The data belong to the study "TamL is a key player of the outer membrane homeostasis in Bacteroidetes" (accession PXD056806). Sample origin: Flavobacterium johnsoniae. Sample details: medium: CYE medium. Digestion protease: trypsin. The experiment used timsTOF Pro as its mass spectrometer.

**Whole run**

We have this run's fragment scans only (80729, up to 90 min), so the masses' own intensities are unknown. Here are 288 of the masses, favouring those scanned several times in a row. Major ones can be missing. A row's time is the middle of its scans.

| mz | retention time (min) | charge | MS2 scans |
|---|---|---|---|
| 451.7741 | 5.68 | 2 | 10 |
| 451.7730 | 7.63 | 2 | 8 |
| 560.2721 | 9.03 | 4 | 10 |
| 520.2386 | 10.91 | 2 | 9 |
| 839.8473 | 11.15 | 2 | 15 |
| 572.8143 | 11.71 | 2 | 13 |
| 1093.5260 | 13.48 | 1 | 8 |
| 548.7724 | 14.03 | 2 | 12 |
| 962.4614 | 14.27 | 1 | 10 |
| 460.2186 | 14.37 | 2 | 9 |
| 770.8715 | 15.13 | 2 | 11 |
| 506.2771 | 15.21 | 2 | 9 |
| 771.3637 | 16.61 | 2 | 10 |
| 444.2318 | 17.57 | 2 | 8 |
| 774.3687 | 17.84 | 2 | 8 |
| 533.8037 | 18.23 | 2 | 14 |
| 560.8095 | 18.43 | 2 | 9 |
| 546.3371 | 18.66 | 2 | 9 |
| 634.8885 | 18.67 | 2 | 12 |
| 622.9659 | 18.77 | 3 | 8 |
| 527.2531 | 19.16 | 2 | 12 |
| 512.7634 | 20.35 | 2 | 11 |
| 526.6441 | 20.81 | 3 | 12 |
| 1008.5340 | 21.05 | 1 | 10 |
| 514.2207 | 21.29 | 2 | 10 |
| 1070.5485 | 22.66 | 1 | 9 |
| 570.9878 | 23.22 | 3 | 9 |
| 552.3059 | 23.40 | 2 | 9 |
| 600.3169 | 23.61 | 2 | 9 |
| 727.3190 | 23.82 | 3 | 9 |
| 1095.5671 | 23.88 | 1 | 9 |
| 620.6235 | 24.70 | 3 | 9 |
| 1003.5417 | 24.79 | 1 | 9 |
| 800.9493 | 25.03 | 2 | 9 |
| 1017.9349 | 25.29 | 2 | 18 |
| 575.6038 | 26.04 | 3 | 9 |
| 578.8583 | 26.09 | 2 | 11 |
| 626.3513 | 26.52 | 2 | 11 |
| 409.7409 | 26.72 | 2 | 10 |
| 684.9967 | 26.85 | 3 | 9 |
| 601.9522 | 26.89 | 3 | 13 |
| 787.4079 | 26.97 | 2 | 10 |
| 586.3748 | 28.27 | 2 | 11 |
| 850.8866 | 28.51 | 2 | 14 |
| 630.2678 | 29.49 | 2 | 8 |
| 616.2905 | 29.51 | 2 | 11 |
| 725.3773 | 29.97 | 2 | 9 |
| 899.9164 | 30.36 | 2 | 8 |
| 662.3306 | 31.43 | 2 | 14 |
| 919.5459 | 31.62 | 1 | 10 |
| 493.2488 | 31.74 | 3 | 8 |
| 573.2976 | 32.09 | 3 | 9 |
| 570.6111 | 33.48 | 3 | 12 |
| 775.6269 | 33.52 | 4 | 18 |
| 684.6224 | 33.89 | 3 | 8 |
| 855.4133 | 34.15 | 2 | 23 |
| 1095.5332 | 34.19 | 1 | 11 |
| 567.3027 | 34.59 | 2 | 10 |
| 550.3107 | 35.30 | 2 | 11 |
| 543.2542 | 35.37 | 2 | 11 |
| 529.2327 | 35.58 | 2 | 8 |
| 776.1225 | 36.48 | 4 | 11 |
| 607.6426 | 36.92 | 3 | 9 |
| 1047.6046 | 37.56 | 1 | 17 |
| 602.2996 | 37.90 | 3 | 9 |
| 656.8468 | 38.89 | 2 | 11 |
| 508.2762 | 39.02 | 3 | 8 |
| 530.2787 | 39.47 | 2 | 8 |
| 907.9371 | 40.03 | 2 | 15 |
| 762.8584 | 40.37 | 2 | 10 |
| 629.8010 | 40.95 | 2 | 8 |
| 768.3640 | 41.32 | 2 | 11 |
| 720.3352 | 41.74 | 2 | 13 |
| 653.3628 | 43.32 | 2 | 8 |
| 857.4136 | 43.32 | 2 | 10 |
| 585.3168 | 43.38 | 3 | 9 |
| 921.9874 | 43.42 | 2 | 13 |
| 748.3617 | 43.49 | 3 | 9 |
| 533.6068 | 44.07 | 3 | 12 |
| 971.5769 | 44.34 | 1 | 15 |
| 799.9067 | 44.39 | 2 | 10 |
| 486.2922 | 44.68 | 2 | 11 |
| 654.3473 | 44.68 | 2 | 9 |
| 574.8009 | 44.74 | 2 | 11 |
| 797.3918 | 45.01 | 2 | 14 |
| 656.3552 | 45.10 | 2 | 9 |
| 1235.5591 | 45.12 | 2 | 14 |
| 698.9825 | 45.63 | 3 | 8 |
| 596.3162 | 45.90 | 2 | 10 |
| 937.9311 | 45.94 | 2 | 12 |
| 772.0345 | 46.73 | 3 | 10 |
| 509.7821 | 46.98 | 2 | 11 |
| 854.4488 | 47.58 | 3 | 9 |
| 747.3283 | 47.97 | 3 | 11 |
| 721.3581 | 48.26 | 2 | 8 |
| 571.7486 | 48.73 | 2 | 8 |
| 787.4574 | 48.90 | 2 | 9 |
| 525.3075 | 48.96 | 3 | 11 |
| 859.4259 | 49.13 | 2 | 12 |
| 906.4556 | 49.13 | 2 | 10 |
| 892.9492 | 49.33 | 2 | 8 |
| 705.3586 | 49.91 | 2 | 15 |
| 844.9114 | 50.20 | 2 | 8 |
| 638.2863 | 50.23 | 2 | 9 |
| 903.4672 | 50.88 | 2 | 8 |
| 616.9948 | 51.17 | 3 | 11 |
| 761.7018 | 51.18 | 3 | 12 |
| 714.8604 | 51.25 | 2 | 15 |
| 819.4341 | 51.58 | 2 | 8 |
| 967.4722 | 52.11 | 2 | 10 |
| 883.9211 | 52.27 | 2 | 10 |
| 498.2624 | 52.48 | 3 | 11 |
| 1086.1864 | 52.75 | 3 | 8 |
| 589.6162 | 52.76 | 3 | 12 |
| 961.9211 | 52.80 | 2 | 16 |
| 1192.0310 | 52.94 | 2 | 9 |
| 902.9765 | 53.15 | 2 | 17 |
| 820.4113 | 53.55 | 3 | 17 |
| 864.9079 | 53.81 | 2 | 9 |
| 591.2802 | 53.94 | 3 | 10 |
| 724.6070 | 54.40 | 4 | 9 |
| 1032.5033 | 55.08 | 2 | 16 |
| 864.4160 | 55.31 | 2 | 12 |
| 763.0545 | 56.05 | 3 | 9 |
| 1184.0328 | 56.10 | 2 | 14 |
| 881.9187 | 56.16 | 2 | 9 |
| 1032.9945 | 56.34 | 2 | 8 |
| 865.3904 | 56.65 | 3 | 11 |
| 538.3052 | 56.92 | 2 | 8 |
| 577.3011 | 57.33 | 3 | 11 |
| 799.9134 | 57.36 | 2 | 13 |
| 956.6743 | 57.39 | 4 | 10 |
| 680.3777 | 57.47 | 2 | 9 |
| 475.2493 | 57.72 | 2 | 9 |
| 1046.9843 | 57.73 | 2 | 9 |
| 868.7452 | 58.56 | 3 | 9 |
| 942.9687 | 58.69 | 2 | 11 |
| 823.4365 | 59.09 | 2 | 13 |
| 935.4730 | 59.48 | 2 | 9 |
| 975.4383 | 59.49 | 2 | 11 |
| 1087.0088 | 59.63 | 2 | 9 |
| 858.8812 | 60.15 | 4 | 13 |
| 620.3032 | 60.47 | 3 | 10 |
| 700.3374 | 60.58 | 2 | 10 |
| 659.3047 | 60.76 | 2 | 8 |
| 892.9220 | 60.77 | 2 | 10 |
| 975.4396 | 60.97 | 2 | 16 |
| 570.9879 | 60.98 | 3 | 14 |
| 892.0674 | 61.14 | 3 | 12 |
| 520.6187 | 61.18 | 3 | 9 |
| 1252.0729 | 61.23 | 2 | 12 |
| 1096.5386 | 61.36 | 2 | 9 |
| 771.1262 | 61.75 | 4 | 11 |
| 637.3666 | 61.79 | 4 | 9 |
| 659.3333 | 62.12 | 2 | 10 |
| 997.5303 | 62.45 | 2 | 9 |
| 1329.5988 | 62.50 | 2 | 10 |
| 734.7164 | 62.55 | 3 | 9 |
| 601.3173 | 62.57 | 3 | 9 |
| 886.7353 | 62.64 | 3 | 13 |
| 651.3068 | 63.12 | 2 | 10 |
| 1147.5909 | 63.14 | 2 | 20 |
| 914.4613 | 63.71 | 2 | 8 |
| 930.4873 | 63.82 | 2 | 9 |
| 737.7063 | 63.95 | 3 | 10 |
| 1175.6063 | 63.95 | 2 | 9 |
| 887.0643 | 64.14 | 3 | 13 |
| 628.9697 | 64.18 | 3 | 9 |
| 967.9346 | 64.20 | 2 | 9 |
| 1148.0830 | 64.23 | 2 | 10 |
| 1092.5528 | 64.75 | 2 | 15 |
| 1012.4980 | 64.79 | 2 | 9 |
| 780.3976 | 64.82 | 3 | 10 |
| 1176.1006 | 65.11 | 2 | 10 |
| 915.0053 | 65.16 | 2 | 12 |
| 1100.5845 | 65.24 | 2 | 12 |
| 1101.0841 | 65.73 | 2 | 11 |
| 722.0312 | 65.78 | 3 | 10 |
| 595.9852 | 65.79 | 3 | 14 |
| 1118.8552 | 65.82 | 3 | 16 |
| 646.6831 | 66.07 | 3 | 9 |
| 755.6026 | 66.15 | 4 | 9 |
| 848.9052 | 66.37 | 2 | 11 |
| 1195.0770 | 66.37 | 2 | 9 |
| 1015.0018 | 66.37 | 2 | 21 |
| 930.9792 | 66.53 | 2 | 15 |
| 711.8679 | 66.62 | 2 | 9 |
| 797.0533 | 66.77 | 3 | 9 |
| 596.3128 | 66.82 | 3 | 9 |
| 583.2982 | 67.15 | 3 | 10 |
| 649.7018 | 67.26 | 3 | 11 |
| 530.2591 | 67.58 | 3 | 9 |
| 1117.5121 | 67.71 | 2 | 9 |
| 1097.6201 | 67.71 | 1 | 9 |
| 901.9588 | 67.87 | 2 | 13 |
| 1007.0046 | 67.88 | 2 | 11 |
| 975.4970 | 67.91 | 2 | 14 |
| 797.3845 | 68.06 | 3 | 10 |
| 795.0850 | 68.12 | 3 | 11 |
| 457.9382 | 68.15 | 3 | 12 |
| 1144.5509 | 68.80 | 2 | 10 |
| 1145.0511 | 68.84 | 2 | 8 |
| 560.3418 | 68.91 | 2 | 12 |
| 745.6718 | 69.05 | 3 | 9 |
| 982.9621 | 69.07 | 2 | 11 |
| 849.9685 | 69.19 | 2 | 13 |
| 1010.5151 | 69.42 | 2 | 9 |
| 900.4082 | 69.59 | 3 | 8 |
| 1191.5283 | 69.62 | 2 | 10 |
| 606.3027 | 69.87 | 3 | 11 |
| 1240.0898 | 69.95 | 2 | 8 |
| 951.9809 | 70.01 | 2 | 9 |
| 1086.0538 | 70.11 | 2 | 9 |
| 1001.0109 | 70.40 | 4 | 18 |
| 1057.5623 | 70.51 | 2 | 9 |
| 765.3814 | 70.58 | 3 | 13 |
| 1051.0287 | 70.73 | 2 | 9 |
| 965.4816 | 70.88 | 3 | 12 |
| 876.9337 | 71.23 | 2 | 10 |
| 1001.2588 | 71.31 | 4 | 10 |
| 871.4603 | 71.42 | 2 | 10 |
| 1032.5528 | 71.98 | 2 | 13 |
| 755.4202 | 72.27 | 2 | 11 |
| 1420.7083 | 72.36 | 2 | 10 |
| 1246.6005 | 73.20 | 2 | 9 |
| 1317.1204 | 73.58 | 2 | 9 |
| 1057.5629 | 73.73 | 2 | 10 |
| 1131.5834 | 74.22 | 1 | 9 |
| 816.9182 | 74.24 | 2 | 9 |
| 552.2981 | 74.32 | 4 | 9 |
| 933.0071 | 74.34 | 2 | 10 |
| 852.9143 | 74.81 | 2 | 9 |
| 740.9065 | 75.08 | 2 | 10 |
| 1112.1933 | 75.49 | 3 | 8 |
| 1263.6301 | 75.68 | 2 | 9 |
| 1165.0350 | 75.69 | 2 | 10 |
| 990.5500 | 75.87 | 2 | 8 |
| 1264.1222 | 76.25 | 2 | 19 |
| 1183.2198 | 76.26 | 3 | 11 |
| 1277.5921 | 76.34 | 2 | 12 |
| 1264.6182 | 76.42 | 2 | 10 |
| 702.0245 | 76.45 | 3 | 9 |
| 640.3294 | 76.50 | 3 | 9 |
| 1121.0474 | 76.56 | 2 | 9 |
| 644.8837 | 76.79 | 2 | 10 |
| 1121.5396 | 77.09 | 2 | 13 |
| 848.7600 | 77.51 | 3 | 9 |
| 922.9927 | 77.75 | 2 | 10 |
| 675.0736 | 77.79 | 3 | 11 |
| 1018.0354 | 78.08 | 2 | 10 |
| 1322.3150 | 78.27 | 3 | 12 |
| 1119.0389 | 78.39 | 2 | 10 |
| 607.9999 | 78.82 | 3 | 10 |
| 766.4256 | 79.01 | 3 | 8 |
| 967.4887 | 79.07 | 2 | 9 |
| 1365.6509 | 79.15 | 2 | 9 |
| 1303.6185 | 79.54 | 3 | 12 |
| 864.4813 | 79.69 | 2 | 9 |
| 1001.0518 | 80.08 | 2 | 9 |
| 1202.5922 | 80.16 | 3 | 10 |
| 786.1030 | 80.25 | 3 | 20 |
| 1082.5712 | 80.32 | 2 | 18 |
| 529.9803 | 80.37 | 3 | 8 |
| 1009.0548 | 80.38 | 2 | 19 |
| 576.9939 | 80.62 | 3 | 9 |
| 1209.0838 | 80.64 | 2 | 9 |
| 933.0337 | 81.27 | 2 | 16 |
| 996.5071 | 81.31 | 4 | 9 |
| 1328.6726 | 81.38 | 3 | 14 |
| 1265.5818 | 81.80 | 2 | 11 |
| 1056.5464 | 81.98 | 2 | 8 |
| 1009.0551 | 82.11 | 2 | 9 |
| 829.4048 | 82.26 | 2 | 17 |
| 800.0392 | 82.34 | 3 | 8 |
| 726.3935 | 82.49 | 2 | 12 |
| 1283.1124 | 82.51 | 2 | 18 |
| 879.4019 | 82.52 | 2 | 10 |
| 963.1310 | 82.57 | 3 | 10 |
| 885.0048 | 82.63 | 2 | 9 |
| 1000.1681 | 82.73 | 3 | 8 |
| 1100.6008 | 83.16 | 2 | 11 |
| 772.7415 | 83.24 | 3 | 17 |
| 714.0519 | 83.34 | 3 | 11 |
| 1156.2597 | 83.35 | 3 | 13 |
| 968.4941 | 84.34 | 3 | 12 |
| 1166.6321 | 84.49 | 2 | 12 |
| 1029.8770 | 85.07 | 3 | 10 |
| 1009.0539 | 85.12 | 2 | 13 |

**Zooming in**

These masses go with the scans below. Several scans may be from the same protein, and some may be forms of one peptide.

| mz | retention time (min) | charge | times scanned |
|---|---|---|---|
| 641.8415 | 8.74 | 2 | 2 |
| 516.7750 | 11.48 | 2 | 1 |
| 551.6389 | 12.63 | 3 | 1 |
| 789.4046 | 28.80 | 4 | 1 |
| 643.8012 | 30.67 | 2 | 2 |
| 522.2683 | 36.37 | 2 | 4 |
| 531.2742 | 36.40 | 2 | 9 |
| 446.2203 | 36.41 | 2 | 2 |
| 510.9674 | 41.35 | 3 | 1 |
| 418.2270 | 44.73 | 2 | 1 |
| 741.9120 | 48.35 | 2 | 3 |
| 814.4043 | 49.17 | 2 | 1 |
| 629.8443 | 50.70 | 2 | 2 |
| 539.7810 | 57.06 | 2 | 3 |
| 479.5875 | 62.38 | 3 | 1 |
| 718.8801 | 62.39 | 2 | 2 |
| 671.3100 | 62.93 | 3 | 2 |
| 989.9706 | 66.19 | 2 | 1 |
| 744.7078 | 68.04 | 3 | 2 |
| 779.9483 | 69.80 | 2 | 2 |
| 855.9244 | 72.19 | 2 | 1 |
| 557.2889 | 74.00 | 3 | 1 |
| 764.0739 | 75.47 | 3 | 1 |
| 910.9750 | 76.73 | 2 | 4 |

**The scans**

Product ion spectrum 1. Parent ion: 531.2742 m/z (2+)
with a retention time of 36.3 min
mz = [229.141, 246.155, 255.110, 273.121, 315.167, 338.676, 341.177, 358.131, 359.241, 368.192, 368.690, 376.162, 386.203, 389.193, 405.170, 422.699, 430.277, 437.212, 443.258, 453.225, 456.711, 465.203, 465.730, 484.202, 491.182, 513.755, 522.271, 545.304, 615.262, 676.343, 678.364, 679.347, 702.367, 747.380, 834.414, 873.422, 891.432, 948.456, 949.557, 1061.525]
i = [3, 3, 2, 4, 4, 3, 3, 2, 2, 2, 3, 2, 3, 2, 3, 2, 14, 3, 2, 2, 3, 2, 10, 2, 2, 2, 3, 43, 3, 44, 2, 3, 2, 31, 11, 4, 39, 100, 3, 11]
Peak labels: {"246.155": "y2", "273.121": "int GGSA", "315.167": "b4", "338.676": "y6++", "359.241": "y3", "368.192": "b5-H2O", "386.203": "b5", "430.277": "y4", "437.212": "y9-H2O++", "465.730": "y10-H2O++", "522.271": "precursor-H2O++", "545.304": "y5", "676.343": "y6", "747.380": "y7", "834.414": "y8", "873.422": "y9-H2O", "891.432": "y9", "948.456": "y10"}
Possible sequences:
#1 IGGSAMDAIAR [99%]

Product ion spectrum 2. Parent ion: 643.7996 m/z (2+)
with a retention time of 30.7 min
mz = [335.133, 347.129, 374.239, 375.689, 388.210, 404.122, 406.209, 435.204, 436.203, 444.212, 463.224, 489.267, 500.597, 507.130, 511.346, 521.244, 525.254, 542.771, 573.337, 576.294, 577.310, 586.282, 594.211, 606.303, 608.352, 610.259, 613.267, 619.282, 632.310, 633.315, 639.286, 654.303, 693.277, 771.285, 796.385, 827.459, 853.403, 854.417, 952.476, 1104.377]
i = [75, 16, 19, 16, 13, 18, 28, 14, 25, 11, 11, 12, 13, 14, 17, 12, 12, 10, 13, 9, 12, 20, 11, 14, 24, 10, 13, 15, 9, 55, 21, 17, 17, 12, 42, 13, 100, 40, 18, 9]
Peak labels: {"335.133": "b3", "374.239": "y4", "489.267": "y5", "525.254": "y11-NH3++", "576.294": "y6", "633.315": "y7", "796.385": "y8", "853.403": "y9", "952.476": "y10"}
Possible sequences:
#1 GYNVGYGSDGGIK [90%]

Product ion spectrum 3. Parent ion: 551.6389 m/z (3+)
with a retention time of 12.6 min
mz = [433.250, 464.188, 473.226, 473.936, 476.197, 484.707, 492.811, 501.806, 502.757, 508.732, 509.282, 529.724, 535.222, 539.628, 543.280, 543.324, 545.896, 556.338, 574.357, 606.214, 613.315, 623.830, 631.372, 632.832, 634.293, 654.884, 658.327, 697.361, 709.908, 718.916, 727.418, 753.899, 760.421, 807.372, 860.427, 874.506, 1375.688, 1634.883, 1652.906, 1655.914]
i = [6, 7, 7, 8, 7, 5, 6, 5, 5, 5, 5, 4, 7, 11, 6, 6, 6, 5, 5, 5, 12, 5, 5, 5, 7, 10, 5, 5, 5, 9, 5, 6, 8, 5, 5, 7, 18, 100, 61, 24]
Peak labels: {"464.188": "b5-H2O", "502.757": "b10-H2O++", "535.222": "b6-H2O", "556.338": "y5-H2O", "574.357": "y5", "623.830": "b13-H2O++", "631.372": "y6", "632.832": "b13++", "634.293": "b7-H2O", "654.884": "y12++", "697.361": "b14++", "709.908": "y14-H2O++", "718.916": "y14++", "753.899": "b15++", "760.421": "y7", "1375.688": "b14-H2O", "1652.906": "precursor"}
Possible sequences:
#1 ESGAHAVKLEGGKEIK [99%]

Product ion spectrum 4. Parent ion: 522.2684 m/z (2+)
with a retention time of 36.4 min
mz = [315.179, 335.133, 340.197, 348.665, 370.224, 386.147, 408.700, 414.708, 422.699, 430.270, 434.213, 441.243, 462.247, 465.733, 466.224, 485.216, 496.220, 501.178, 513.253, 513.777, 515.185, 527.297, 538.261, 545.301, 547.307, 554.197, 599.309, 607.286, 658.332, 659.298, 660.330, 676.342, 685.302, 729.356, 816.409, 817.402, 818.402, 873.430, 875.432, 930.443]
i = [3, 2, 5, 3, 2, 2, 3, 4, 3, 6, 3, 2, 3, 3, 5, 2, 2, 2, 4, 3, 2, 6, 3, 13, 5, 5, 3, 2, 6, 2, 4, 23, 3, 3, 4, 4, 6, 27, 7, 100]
Against scan 1, the neutral mass is about 18.01 Da lighter. The peaks in common include scan 1's y4, y5 and y6. Moved by the same mass: that scan's y8 to 816.409, y9 to 873.430, y10 to 930.443.
Peak labels: {"408.700": "y8++", "430.270": "y4", "465.733": "y10++", "527.297": "y5-H2O", "545.301": "y5", "658.332": "y6-H2O", "676.342": "y6", "685.302": "b8", "816.409": "y8", "873.430": "y9", "930.443": "y10"}
Possible sequences:
#1 IGGS[Dehydrated]AMDAIAR [75%]
#2 IGGSAMD[Dehydrated]AIAR [5%]

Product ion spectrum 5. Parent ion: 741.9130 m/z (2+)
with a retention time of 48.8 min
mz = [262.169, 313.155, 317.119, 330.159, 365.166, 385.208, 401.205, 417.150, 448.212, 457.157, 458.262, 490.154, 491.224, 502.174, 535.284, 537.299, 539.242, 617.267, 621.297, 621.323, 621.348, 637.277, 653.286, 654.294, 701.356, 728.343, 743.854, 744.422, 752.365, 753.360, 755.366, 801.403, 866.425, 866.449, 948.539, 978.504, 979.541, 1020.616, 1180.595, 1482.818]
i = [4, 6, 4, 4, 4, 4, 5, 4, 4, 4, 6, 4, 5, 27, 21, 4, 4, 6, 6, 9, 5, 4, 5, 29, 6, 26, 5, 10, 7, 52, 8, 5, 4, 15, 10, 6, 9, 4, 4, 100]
Peak labels: {"330.159": "b3", "458.262": "b4", "535.284": "y4", "621.323": "b5", "744.422": "y6-NH3", "948.539": "b8", "1482.818": "precursor"}
Possible sequences:
#1 ITDKYTIIPQYK [90%]
Likely also present: DADAEIIVGGNYDK, 2+, precursor 740.35. Ions: b5 502.174, y4 539.242, y6 653.286, b7 728.343

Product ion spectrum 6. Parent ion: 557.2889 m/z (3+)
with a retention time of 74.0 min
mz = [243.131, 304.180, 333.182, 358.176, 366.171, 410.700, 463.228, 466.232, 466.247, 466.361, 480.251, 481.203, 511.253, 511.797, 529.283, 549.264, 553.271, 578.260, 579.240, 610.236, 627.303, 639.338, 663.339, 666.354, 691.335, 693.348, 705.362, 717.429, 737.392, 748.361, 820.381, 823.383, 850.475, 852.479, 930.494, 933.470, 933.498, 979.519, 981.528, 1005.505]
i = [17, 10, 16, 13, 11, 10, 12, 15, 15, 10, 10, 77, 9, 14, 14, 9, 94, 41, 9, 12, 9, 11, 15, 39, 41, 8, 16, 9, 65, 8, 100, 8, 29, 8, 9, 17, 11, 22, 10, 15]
Peak labels: {"243.131": "int IE", "366.171": "b3", "410.700": "b7++", "466.247": "y3", "481.203": "b4", "553.271": "y4", "578.260": "b5", "663.339": "a6", "666.354": "y5", "691.335": "b6", "737.392": "y6", "748.361": "b13++", "820.381": "b7", "850.475": "y7", "933.470": "b8", "979.519": "y8"}
Possible sequences:
#1 HDLDPIEIALSYQR [99%]

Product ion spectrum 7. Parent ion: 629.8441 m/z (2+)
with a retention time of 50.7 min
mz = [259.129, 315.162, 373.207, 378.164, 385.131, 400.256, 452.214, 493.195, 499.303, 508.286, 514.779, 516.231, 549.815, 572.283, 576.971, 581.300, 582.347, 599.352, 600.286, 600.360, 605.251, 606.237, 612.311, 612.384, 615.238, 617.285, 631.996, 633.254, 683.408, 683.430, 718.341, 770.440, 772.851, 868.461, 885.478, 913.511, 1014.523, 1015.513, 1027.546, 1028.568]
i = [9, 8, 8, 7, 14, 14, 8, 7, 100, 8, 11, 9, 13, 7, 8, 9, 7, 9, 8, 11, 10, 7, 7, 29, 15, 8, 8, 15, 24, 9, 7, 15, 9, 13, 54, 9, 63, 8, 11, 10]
Peak labels: {"599.352": "y5", "913.511": "y8"}
Possible sequences:
#1 TMISNLPQNIK [60%]

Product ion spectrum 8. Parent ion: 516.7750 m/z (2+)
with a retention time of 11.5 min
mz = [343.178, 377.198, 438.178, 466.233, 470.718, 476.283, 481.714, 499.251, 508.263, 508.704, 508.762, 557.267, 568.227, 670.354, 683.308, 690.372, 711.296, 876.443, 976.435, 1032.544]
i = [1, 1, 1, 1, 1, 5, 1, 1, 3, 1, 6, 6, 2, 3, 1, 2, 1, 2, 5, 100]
Peak labels: {"343.178": "b3", "377.198": "b7-H2O++", "476.283": "y4", "508.263": "precursor-NH3++", "557.267": "b5", "670.354": "b6", "690.372": "y6", "876.443": "y8", "1032.544": "precursor"}
Possible sequences:
#1 RGEVDITSR [99%]

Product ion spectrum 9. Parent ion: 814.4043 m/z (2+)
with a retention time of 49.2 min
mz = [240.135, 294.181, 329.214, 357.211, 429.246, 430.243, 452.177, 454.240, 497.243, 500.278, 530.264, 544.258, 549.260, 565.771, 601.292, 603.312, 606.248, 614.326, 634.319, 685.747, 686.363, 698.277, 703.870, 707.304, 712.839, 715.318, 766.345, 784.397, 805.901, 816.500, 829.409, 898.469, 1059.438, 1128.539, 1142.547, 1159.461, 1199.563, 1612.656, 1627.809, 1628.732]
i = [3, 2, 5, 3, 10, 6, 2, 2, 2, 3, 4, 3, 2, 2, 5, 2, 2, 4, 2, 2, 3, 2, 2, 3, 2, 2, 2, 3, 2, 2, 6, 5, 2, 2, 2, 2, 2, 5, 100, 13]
Peak labels: {"429.246": "y4", "500.278": "y5", "601.292": "b6", "614.326": "y6", "805.901": "precursor-NH3++", "829.409": "b8", "898.469": "y9", "1128.539": "b11", "1142.547": "y11", "1199.563": "b12", "1627.809": "precursor"}
Possible sequences:
#1 APLGFDEVNANAPQGK [90%]

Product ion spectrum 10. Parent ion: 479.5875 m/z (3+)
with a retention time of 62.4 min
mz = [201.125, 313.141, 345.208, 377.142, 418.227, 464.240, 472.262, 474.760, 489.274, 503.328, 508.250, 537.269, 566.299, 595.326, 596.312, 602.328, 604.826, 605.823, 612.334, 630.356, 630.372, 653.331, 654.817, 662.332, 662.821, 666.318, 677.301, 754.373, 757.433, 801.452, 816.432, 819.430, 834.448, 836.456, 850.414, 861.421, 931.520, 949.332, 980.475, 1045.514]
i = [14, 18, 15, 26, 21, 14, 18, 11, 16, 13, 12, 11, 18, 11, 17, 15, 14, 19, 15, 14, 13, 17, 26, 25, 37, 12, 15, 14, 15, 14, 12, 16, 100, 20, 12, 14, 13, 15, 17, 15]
Peak labels: {"201.125": "a2", "345.208": "y3", "377.142": "int DFN", "596.312": "y10-NH3++", "604.826": "y10++", "612.334": "y5-H2O", "630.356": "y5", "653.331": "y11-H2O++", "662.332": "y11++", "816.432": "y7-H2O", "834.448": "y7"}
Possible sequences:
#1 IDFNLGFREPTK [90%]

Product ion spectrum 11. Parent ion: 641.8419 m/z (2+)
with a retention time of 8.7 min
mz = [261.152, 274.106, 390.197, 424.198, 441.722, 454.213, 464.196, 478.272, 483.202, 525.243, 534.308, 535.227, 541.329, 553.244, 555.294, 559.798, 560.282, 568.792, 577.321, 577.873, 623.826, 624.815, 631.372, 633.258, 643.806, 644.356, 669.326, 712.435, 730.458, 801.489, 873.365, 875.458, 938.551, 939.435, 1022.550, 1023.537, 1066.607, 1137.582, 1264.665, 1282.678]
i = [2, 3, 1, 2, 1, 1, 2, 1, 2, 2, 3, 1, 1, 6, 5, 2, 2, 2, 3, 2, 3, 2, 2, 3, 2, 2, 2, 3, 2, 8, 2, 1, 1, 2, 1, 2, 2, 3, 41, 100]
Relative to scan 3, this peptide measures about 370.23 Da lighter. Moved by the same mass, divided by the ion's charge: scan 3's b15++ to 568.792 (b12++ here), y6 to 261.152 (y3 here), y7 to 390.197 (y4 here).
Peak labels: {"261.152": "y3", "274.106": "b3", "390.197": "y4", "464.196": "b5-H2O", "525.243": "a6", "535.227": "b6-H2O", "553.244": "b6", "560.282": "b12-NH3++", "568.792": "b12++", "577.321": "y12++", "631.372": "y6", "712.435": "y7-H2O", "730.458": "y7", "801.489": "y8", "875.458": "b9-H2O", "938.551": "y9", "1022.550": "b10", "1066.607": "y11", "1282.678": "precursor"}
Possible sequences:
#1 ESGAHAVKLEGGK [99%]

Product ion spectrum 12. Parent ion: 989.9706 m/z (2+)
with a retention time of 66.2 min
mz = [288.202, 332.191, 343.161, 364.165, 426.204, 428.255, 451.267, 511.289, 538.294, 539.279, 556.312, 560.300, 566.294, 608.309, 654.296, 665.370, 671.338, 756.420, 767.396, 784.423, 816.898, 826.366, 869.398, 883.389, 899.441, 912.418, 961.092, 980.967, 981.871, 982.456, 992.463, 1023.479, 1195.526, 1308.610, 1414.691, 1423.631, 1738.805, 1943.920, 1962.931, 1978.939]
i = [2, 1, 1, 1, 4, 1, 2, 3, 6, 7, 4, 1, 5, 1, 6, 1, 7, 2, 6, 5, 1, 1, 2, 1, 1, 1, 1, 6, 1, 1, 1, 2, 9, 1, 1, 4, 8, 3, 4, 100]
Peak labels: no assignments
Possible sequences: none found

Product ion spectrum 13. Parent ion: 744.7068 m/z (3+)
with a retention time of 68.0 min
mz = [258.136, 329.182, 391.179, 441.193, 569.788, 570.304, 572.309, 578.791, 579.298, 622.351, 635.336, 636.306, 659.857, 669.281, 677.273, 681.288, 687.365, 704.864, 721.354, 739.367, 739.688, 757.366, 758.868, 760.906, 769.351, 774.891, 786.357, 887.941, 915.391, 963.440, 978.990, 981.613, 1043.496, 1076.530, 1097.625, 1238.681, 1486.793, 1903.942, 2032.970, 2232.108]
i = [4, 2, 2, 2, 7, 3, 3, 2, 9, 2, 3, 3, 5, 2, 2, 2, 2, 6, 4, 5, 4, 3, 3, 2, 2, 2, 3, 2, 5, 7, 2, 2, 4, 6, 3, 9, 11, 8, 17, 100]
Peak labels: {"329.182": "b3", "441.193": "b4-NH3", "569.788": "b10-H2O++", "578.791": "b10++", "635.336": "b11++", "757.366": "b13++", "769.351": "b7-NH3", "786.357": "b7", "887.941": "y15++", "915.391": "b8", "963.440": "y8", "978.990": "b17++", "1043.496": "b9", "1076.530": "y9", "1903.942": "y16", "2032.970": "y17", "2232.108": "precursor"}
Possible sequences:
#1 AKEEQEAEKLIEDAQMLEK [99%]

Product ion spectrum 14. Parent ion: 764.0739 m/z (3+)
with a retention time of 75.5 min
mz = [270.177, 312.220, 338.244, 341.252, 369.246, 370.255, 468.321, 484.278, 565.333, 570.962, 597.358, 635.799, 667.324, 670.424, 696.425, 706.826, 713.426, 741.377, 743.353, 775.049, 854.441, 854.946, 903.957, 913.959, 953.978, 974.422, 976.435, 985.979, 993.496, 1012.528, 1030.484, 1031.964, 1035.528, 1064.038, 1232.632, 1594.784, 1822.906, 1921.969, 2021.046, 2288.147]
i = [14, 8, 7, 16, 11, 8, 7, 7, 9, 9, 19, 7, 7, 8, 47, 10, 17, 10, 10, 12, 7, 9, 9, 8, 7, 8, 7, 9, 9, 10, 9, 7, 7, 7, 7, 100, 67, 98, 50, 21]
Peak labels: {"270.177": "b3", "341.252": "a4", "369.246": "b4", "468.321": "b5", "565.333": "b6-H2O", "667.324": "y12-NH3++", "696.425": "b7", "713.426": "y6", "854.441": "y15++", "854.946": "y15++ isotope", "993.496": "b19-NH3++", "1594.784": "y14", "1822.906": "y16", "1921.969": "y17", "2021.046": "y18"}
Possible sequences:
#1 GLVVVDLPFGSYQSDPKEALR [90%]

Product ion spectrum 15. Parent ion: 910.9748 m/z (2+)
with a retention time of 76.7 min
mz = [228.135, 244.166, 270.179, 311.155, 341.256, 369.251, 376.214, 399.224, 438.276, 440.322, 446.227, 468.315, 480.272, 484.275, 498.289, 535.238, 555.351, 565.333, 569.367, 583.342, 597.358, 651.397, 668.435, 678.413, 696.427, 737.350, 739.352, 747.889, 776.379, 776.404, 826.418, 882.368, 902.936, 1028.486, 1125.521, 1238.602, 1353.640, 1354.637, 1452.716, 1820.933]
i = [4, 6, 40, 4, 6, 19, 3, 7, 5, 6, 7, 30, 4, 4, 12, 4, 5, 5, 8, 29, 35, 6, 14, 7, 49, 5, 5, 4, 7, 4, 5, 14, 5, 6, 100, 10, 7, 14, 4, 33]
Compared with scan 14, this peptide measures about 469.26 Da lighter. Shared peaks include scan 14's b3, b4, b5 and b7. Moved by the same mass: scan 14's y6 to 244.166 (y2 here), y14 to 1125.521 (y10 here), y16 to 1353.640 (y12 here), y17 to 1452.716 (y13 here).
Peak labels: {"244.166": "y2", "270.179": "b3", "341.256": "a4", "369.251": "b4", "440.322": "a5", "446.227": "y4", "468.315": "b5", "555.351": "a6", "565.333": "b6-H2O", "583.342": "b6", "668.435": "a7", "678.413": "b7-H2O", "696.427": "b7", "737.350": "y6", "776.379": "y14++", "1028.486": "y9", "1125.521": "y10", "1238.602": "y11", "1353.640": "y12", "1452.716": "y13", "1820.933": "precursor"}
Possible sequences:
#1 GLVVVDLPFGSYQSDPK [99%]

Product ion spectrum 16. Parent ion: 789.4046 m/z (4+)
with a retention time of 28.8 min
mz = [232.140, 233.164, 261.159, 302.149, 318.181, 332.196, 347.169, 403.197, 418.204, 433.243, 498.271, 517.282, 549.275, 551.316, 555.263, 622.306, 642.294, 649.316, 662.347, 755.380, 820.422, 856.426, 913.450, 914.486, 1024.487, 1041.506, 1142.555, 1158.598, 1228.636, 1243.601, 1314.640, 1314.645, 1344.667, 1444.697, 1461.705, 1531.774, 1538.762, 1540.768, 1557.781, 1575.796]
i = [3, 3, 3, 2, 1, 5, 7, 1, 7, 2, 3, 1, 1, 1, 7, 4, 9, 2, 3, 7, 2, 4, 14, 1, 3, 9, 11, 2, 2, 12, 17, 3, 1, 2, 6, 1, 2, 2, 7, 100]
Peak labels: no assignments
Possible sequences: no reliable match

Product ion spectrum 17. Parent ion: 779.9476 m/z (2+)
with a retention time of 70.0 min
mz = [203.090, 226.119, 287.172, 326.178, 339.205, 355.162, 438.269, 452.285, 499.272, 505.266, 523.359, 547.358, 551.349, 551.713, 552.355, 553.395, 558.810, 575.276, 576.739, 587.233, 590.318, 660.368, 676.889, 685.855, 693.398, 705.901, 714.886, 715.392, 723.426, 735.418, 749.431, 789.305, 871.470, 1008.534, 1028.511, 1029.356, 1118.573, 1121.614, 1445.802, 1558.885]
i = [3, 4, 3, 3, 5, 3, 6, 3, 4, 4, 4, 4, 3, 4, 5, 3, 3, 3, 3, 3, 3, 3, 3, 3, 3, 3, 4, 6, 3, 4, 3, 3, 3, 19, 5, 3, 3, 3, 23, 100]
Peak labels: {"339.205": "b3", "438.269": "b4", "523.359": "a5", "551.349": "b5", "714.886": "y13-NH3++", "715.392": "y13-NH3++ isotope", "1008.534": "y9", "1121.614": "y10", "1445.802": "y13", "1558.885": "precursor"}
Possible sequences:
#1 LPQVLPNSYIISSK [90%]

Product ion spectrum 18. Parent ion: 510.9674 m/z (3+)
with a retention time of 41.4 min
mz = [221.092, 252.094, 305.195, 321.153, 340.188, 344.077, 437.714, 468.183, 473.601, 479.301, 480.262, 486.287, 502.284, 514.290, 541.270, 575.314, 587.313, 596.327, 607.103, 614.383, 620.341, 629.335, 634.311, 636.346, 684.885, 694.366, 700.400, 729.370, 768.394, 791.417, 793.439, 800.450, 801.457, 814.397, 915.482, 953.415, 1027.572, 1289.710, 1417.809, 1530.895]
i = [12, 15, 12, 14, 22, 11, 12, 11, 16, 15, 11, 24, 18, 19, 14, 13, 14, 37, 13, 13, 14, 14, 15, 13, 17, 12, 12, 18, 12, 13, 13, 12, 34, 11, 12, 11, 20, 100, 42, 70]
Peak labels: {"486.287": "y4", "514.290": "y9++", "587.313": "y10-NH3++", "614.383": "y5", "636.346": "b11++", "700.400": "y12-H2O++", "800.450": "y7", "1027.572": "y9", "1289.710": "y11", "1417.809": "y12"}
Possible sequences:
#1 IKVYLNGEKPEIK [99%]

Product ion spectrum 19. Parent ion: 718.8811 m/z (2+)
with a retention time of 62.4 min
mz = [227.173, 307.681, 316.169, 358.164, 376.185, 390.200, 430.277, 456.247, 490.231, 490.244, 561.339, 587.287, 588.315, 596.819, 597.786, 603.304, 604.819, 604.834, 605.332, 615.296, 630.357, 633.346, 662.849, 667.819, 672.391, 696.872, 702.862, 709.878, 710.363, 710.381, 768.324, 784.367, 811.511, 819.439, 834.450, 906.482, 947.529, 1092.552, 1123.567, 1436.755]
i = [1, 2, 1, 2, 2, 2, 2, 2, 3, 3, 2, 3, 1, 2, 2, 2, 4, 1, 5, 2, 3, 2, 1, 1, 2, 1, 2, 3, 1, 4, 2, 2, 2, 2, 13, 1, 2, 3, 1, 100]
Same neutral mass as scan 10, at another charge and at about the same time. Shared peaks include that scan's y5, y7 and y10++.
Peak labels: {"376.185": "b3", "456.247": "y4-H2O", "490.231": "b4", "603.304": "b5", "604.819": "y10++", "630.357": "y5", "709.878": "precursor-H2O++", "710.363": "precursor-NH3++", "710.381": "precursor-H2O++ isotope", "834.450": "y7", "947.529": "y8", "1092.552": "b9", "1436.755": "precursor"}
Possible sequences:
#1 IDFNLGFREPTK [99%]

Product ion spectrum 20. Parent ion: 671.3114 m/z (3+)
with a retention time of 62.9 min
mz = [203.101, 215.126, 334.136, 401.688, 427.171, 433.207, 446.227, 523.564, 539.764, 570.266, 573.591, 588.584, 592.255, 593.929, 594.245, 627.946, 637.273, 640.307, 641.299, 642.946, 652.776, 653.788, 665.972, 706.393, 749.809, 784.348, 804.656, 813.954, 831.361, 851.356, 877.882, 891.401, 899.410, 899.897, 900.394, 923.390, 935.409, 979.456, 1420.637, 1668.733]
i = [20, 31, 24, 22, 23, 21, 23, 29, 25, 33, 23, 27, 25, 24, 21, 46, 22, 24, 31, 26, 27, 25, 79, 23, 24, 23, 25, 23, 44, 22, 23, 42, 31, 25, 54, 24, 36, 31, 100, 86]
Peak labels: {"433.207": "y3", "570.266": "y4", "653.788": "y10++", "784.348": "y12++", "831.361": "y6", "899.410": "y14++", "935.409": "b8", "1420.637": "y11", "1668.733": "y13"}
Possible sequences:
#1 LTETFNNDVFNFHEER [99%]

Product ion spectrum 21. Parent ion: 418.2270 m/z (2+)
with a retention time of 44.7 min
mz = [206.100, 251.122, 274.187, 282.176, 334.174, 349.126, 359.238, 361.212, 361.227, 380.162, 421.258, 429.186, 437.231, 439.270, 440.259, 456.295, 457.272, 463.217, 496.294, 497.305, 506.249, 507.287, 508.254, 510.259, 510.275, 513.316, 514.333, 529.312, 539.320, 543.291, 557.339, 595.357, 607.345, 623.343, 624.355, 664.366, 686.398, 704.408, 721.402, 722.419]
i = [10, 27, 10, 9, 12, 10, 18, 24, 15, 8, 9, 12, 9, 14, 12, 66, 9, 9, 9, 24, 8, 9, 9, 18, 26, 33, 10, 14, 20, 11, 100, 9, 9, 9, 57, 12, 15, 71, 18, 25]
Peak labels: {"251.122": "a2", "359.238": "y3", "380.162": "b3", "439.270": "y4-NH3", "456.295": "y4", "539.320": "y5-H2O", "557.339": "y5", "686.398": "y6-H2O", "704.408": "y6"}
Possible sequences:
#1 MFTPALR [98%]

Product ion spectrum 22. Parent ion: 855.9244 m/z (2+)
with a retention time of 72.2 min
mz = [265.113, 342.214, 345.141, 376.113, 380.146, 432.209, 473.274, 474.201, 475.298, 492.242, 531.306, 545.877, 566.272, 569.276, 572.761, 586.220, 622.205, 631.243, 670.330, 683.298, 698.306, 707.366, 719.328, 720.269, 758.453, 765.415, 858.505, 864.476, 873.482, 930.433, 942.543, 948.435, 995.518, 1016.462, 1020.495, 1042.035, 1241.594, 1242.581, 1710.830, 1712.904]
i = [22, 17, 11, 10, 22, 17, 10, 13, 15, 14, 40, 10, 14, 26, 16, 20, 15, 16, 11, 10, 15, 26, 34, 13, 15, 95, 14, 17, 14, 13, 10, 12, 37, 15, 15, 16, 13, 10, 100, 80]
Peak labels: {"474.201": "int LNMD", "531.306": "y4", "569.276": "b5-H2O", "698.306": "b6-H2O", "765.415": "y6", "864.476": "y7", "995.518": "y8", "1016.462": "b9-NH3", "1710.830": "precursor"}
Possible sequences:
#1 ILNMDEMVSFPMRK [90%]

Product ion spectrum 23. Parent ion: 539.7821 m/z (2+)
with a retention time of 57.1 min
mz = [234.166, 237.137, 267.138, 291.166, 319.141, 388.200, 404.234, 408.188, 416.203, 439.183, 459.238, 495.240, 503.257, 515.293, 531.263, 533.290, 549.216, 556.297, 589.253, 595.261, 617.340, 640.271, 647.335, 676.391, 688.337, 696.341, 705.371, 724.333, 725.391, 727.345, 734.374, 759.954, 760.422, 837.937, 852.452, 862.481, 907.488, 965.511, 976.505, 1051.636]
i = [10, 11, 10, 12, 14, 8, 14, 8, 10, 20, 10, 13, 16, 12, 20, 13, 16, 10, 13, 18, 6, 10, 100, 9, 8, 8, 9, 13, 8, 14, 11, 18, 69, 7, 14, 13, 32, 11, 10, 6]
Peak labels: no assignments
Possible sequences: no confident match

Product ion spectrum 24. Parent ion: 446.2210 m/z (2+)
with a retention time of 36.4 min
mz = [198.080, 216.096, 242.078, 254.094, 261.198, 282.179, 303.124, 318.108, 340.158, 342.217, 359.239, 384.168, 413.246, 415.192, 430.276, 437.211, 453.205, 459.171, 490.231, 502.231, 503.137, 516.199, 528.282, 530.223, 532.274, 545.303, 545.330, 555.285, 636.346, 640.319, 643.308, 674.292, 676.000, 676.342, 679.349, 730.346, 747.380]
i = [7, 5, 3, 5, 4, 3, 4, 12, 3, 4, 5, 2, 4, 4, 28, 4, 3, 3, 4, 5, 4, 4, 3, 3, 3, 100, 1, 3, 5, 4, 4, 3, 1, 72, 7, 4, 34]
Against scan 1, this peptide measures about 170.11 Da lighter. Shared peaks include that scan's y3, y4, y5, y6 and y7. Moved by the same mass: scan 1's b5 to 216.096 (b3 here).
Peak labels: {"216.096": "b3", "318.108": "int AMD", "342.217": "y3-NH3", "359.239": "y3", "413.246": "y4-NH3", "430.276": "y4", "437.211": "precursor-H2O++", "528.282": "y5-NH3", "545.303": "y5", "676.342": "y6", "730.346": "y7-NH3", "747.380": "y7"}
Possible sequences:
#1 GSAMDAIAR [99%]

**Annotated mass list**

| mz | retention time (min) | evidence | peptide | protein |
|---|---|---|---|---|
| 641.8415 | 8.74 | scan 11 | ESGAHAVKLEGGK | panB |
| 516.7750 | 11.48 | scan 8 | RGEVDITSR | kup |
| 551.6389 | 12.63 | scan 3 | ESGAHAVKLEGGKEIK | panB |
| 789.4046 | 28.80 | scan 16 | no label | - |
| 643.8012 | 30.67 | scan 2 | GYNVGYGSDGGIK | DUF4251 domain-containing protein (A0A1M5IZ26) |
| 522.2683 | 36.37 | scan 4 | IGGS[Dehydrated]AMDAIAR (uncertain) | atpE, if the peptide is right |
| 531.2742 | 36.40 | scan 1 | IGGSAMDAIAR | atpE |
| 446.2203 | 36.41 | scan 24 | GSAMDAIAR | atpE |
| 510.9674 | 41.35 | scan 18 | IKVYLNGEKPEIK | nuoC |
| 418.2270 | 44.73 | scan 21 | MFTPALR | mreB |
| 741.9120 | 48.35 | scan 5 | ITDKYTIIPQYK | Oxygen tolerance (A0A1M5S1N8) |
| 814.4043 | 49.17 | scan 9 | APLGFDEVNANAPQGK | Candidate bifunctional acetylxylan esterase/feruloyl esterase Carbohydrate esterase family 1/carbohydrate esterase family 6 (A5FD34) |
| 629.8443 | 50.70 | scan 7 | TMISNLPQNIK (uncertain) | Candidate bifunctional acetylxylan esterase/feruloyl esterase Carbohydrate esterase family 1/carbohydrate esterase family 6 (A5FD34), if the peptide is right |
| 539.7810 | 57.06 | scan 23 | no label | - |
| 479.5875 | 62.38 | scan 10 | IDFNLGFREPTK | kup |
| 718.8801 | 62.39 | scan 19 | IDFNLGFREPTK | kup |
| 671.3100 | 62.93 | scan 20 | LTETFNNDVFNFHEER | nuoC |
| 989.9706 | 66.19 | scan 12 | no label | - |
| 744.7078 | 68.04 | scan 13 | AKEEQEAEKLIEDAQMLEK | panB |
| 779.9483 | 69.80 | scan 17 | LPQVLPNSYIISSK | Candidate bifunctional acetylxylan esterase/feruloyl esterase Carbohydrate esterase family 1/carbohydrate esterase family 6 (A5FD34) |
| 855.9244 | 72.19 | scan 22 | ILNMDEMVSFPMRK | nuoC |
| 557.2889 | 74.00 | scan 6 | HDLDPIEIALSYQR | Chromosome partitioning protein, ParB family (A0A1M7DPR8) |
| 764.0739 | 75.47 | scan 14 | GLVVVDLPFGSYQSDPKEALR | panB |
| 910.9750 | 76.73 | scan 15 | GLVVVDLPFGSYQSDPK | panB |

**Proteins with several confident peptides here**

- Scans 1 and 24: 2 peptides of ATP synthase subunit c (atpE, A0A1B2TZ51). These scans cover residues 24-34 of its 65 residues. Scan 4 may belong here too.
- Scans 3, 11, 13, 14 and 15: 5 peptides of 3-methyl-2-oxobutanoate hydroxymethyltransferase (panB, A5FAQ5). These scans cover residues 86-106, 114-129 and 163-181 of its 272 residues.
- Scans 8, 10 and 19: 2 peptides of Probable potassium transport system protein Kup (kup, A5FAI5). These scans cover residues 541-552 and 567-575 of its 657 residues.
- Scans 9 and 17: 2 peptides of Candidate bifunctional acetylxylan esterase/feruloyl esterase Carbohydrate esterase family 1/carbohydrate esterase family 6 (Fjoh_3878, A5FD34). These scans cover residues 232-245 and 291-306 of its 560 residues. Scan 7 may belong here too.
- Scans 18, 20 and 22: 3 peptides of NADH-quinone oxidoreductase subunit C (nuoC, A0A1M5H5C4). These scans cover residues 12-27, 91-103 and 136-149 of its 173 residues.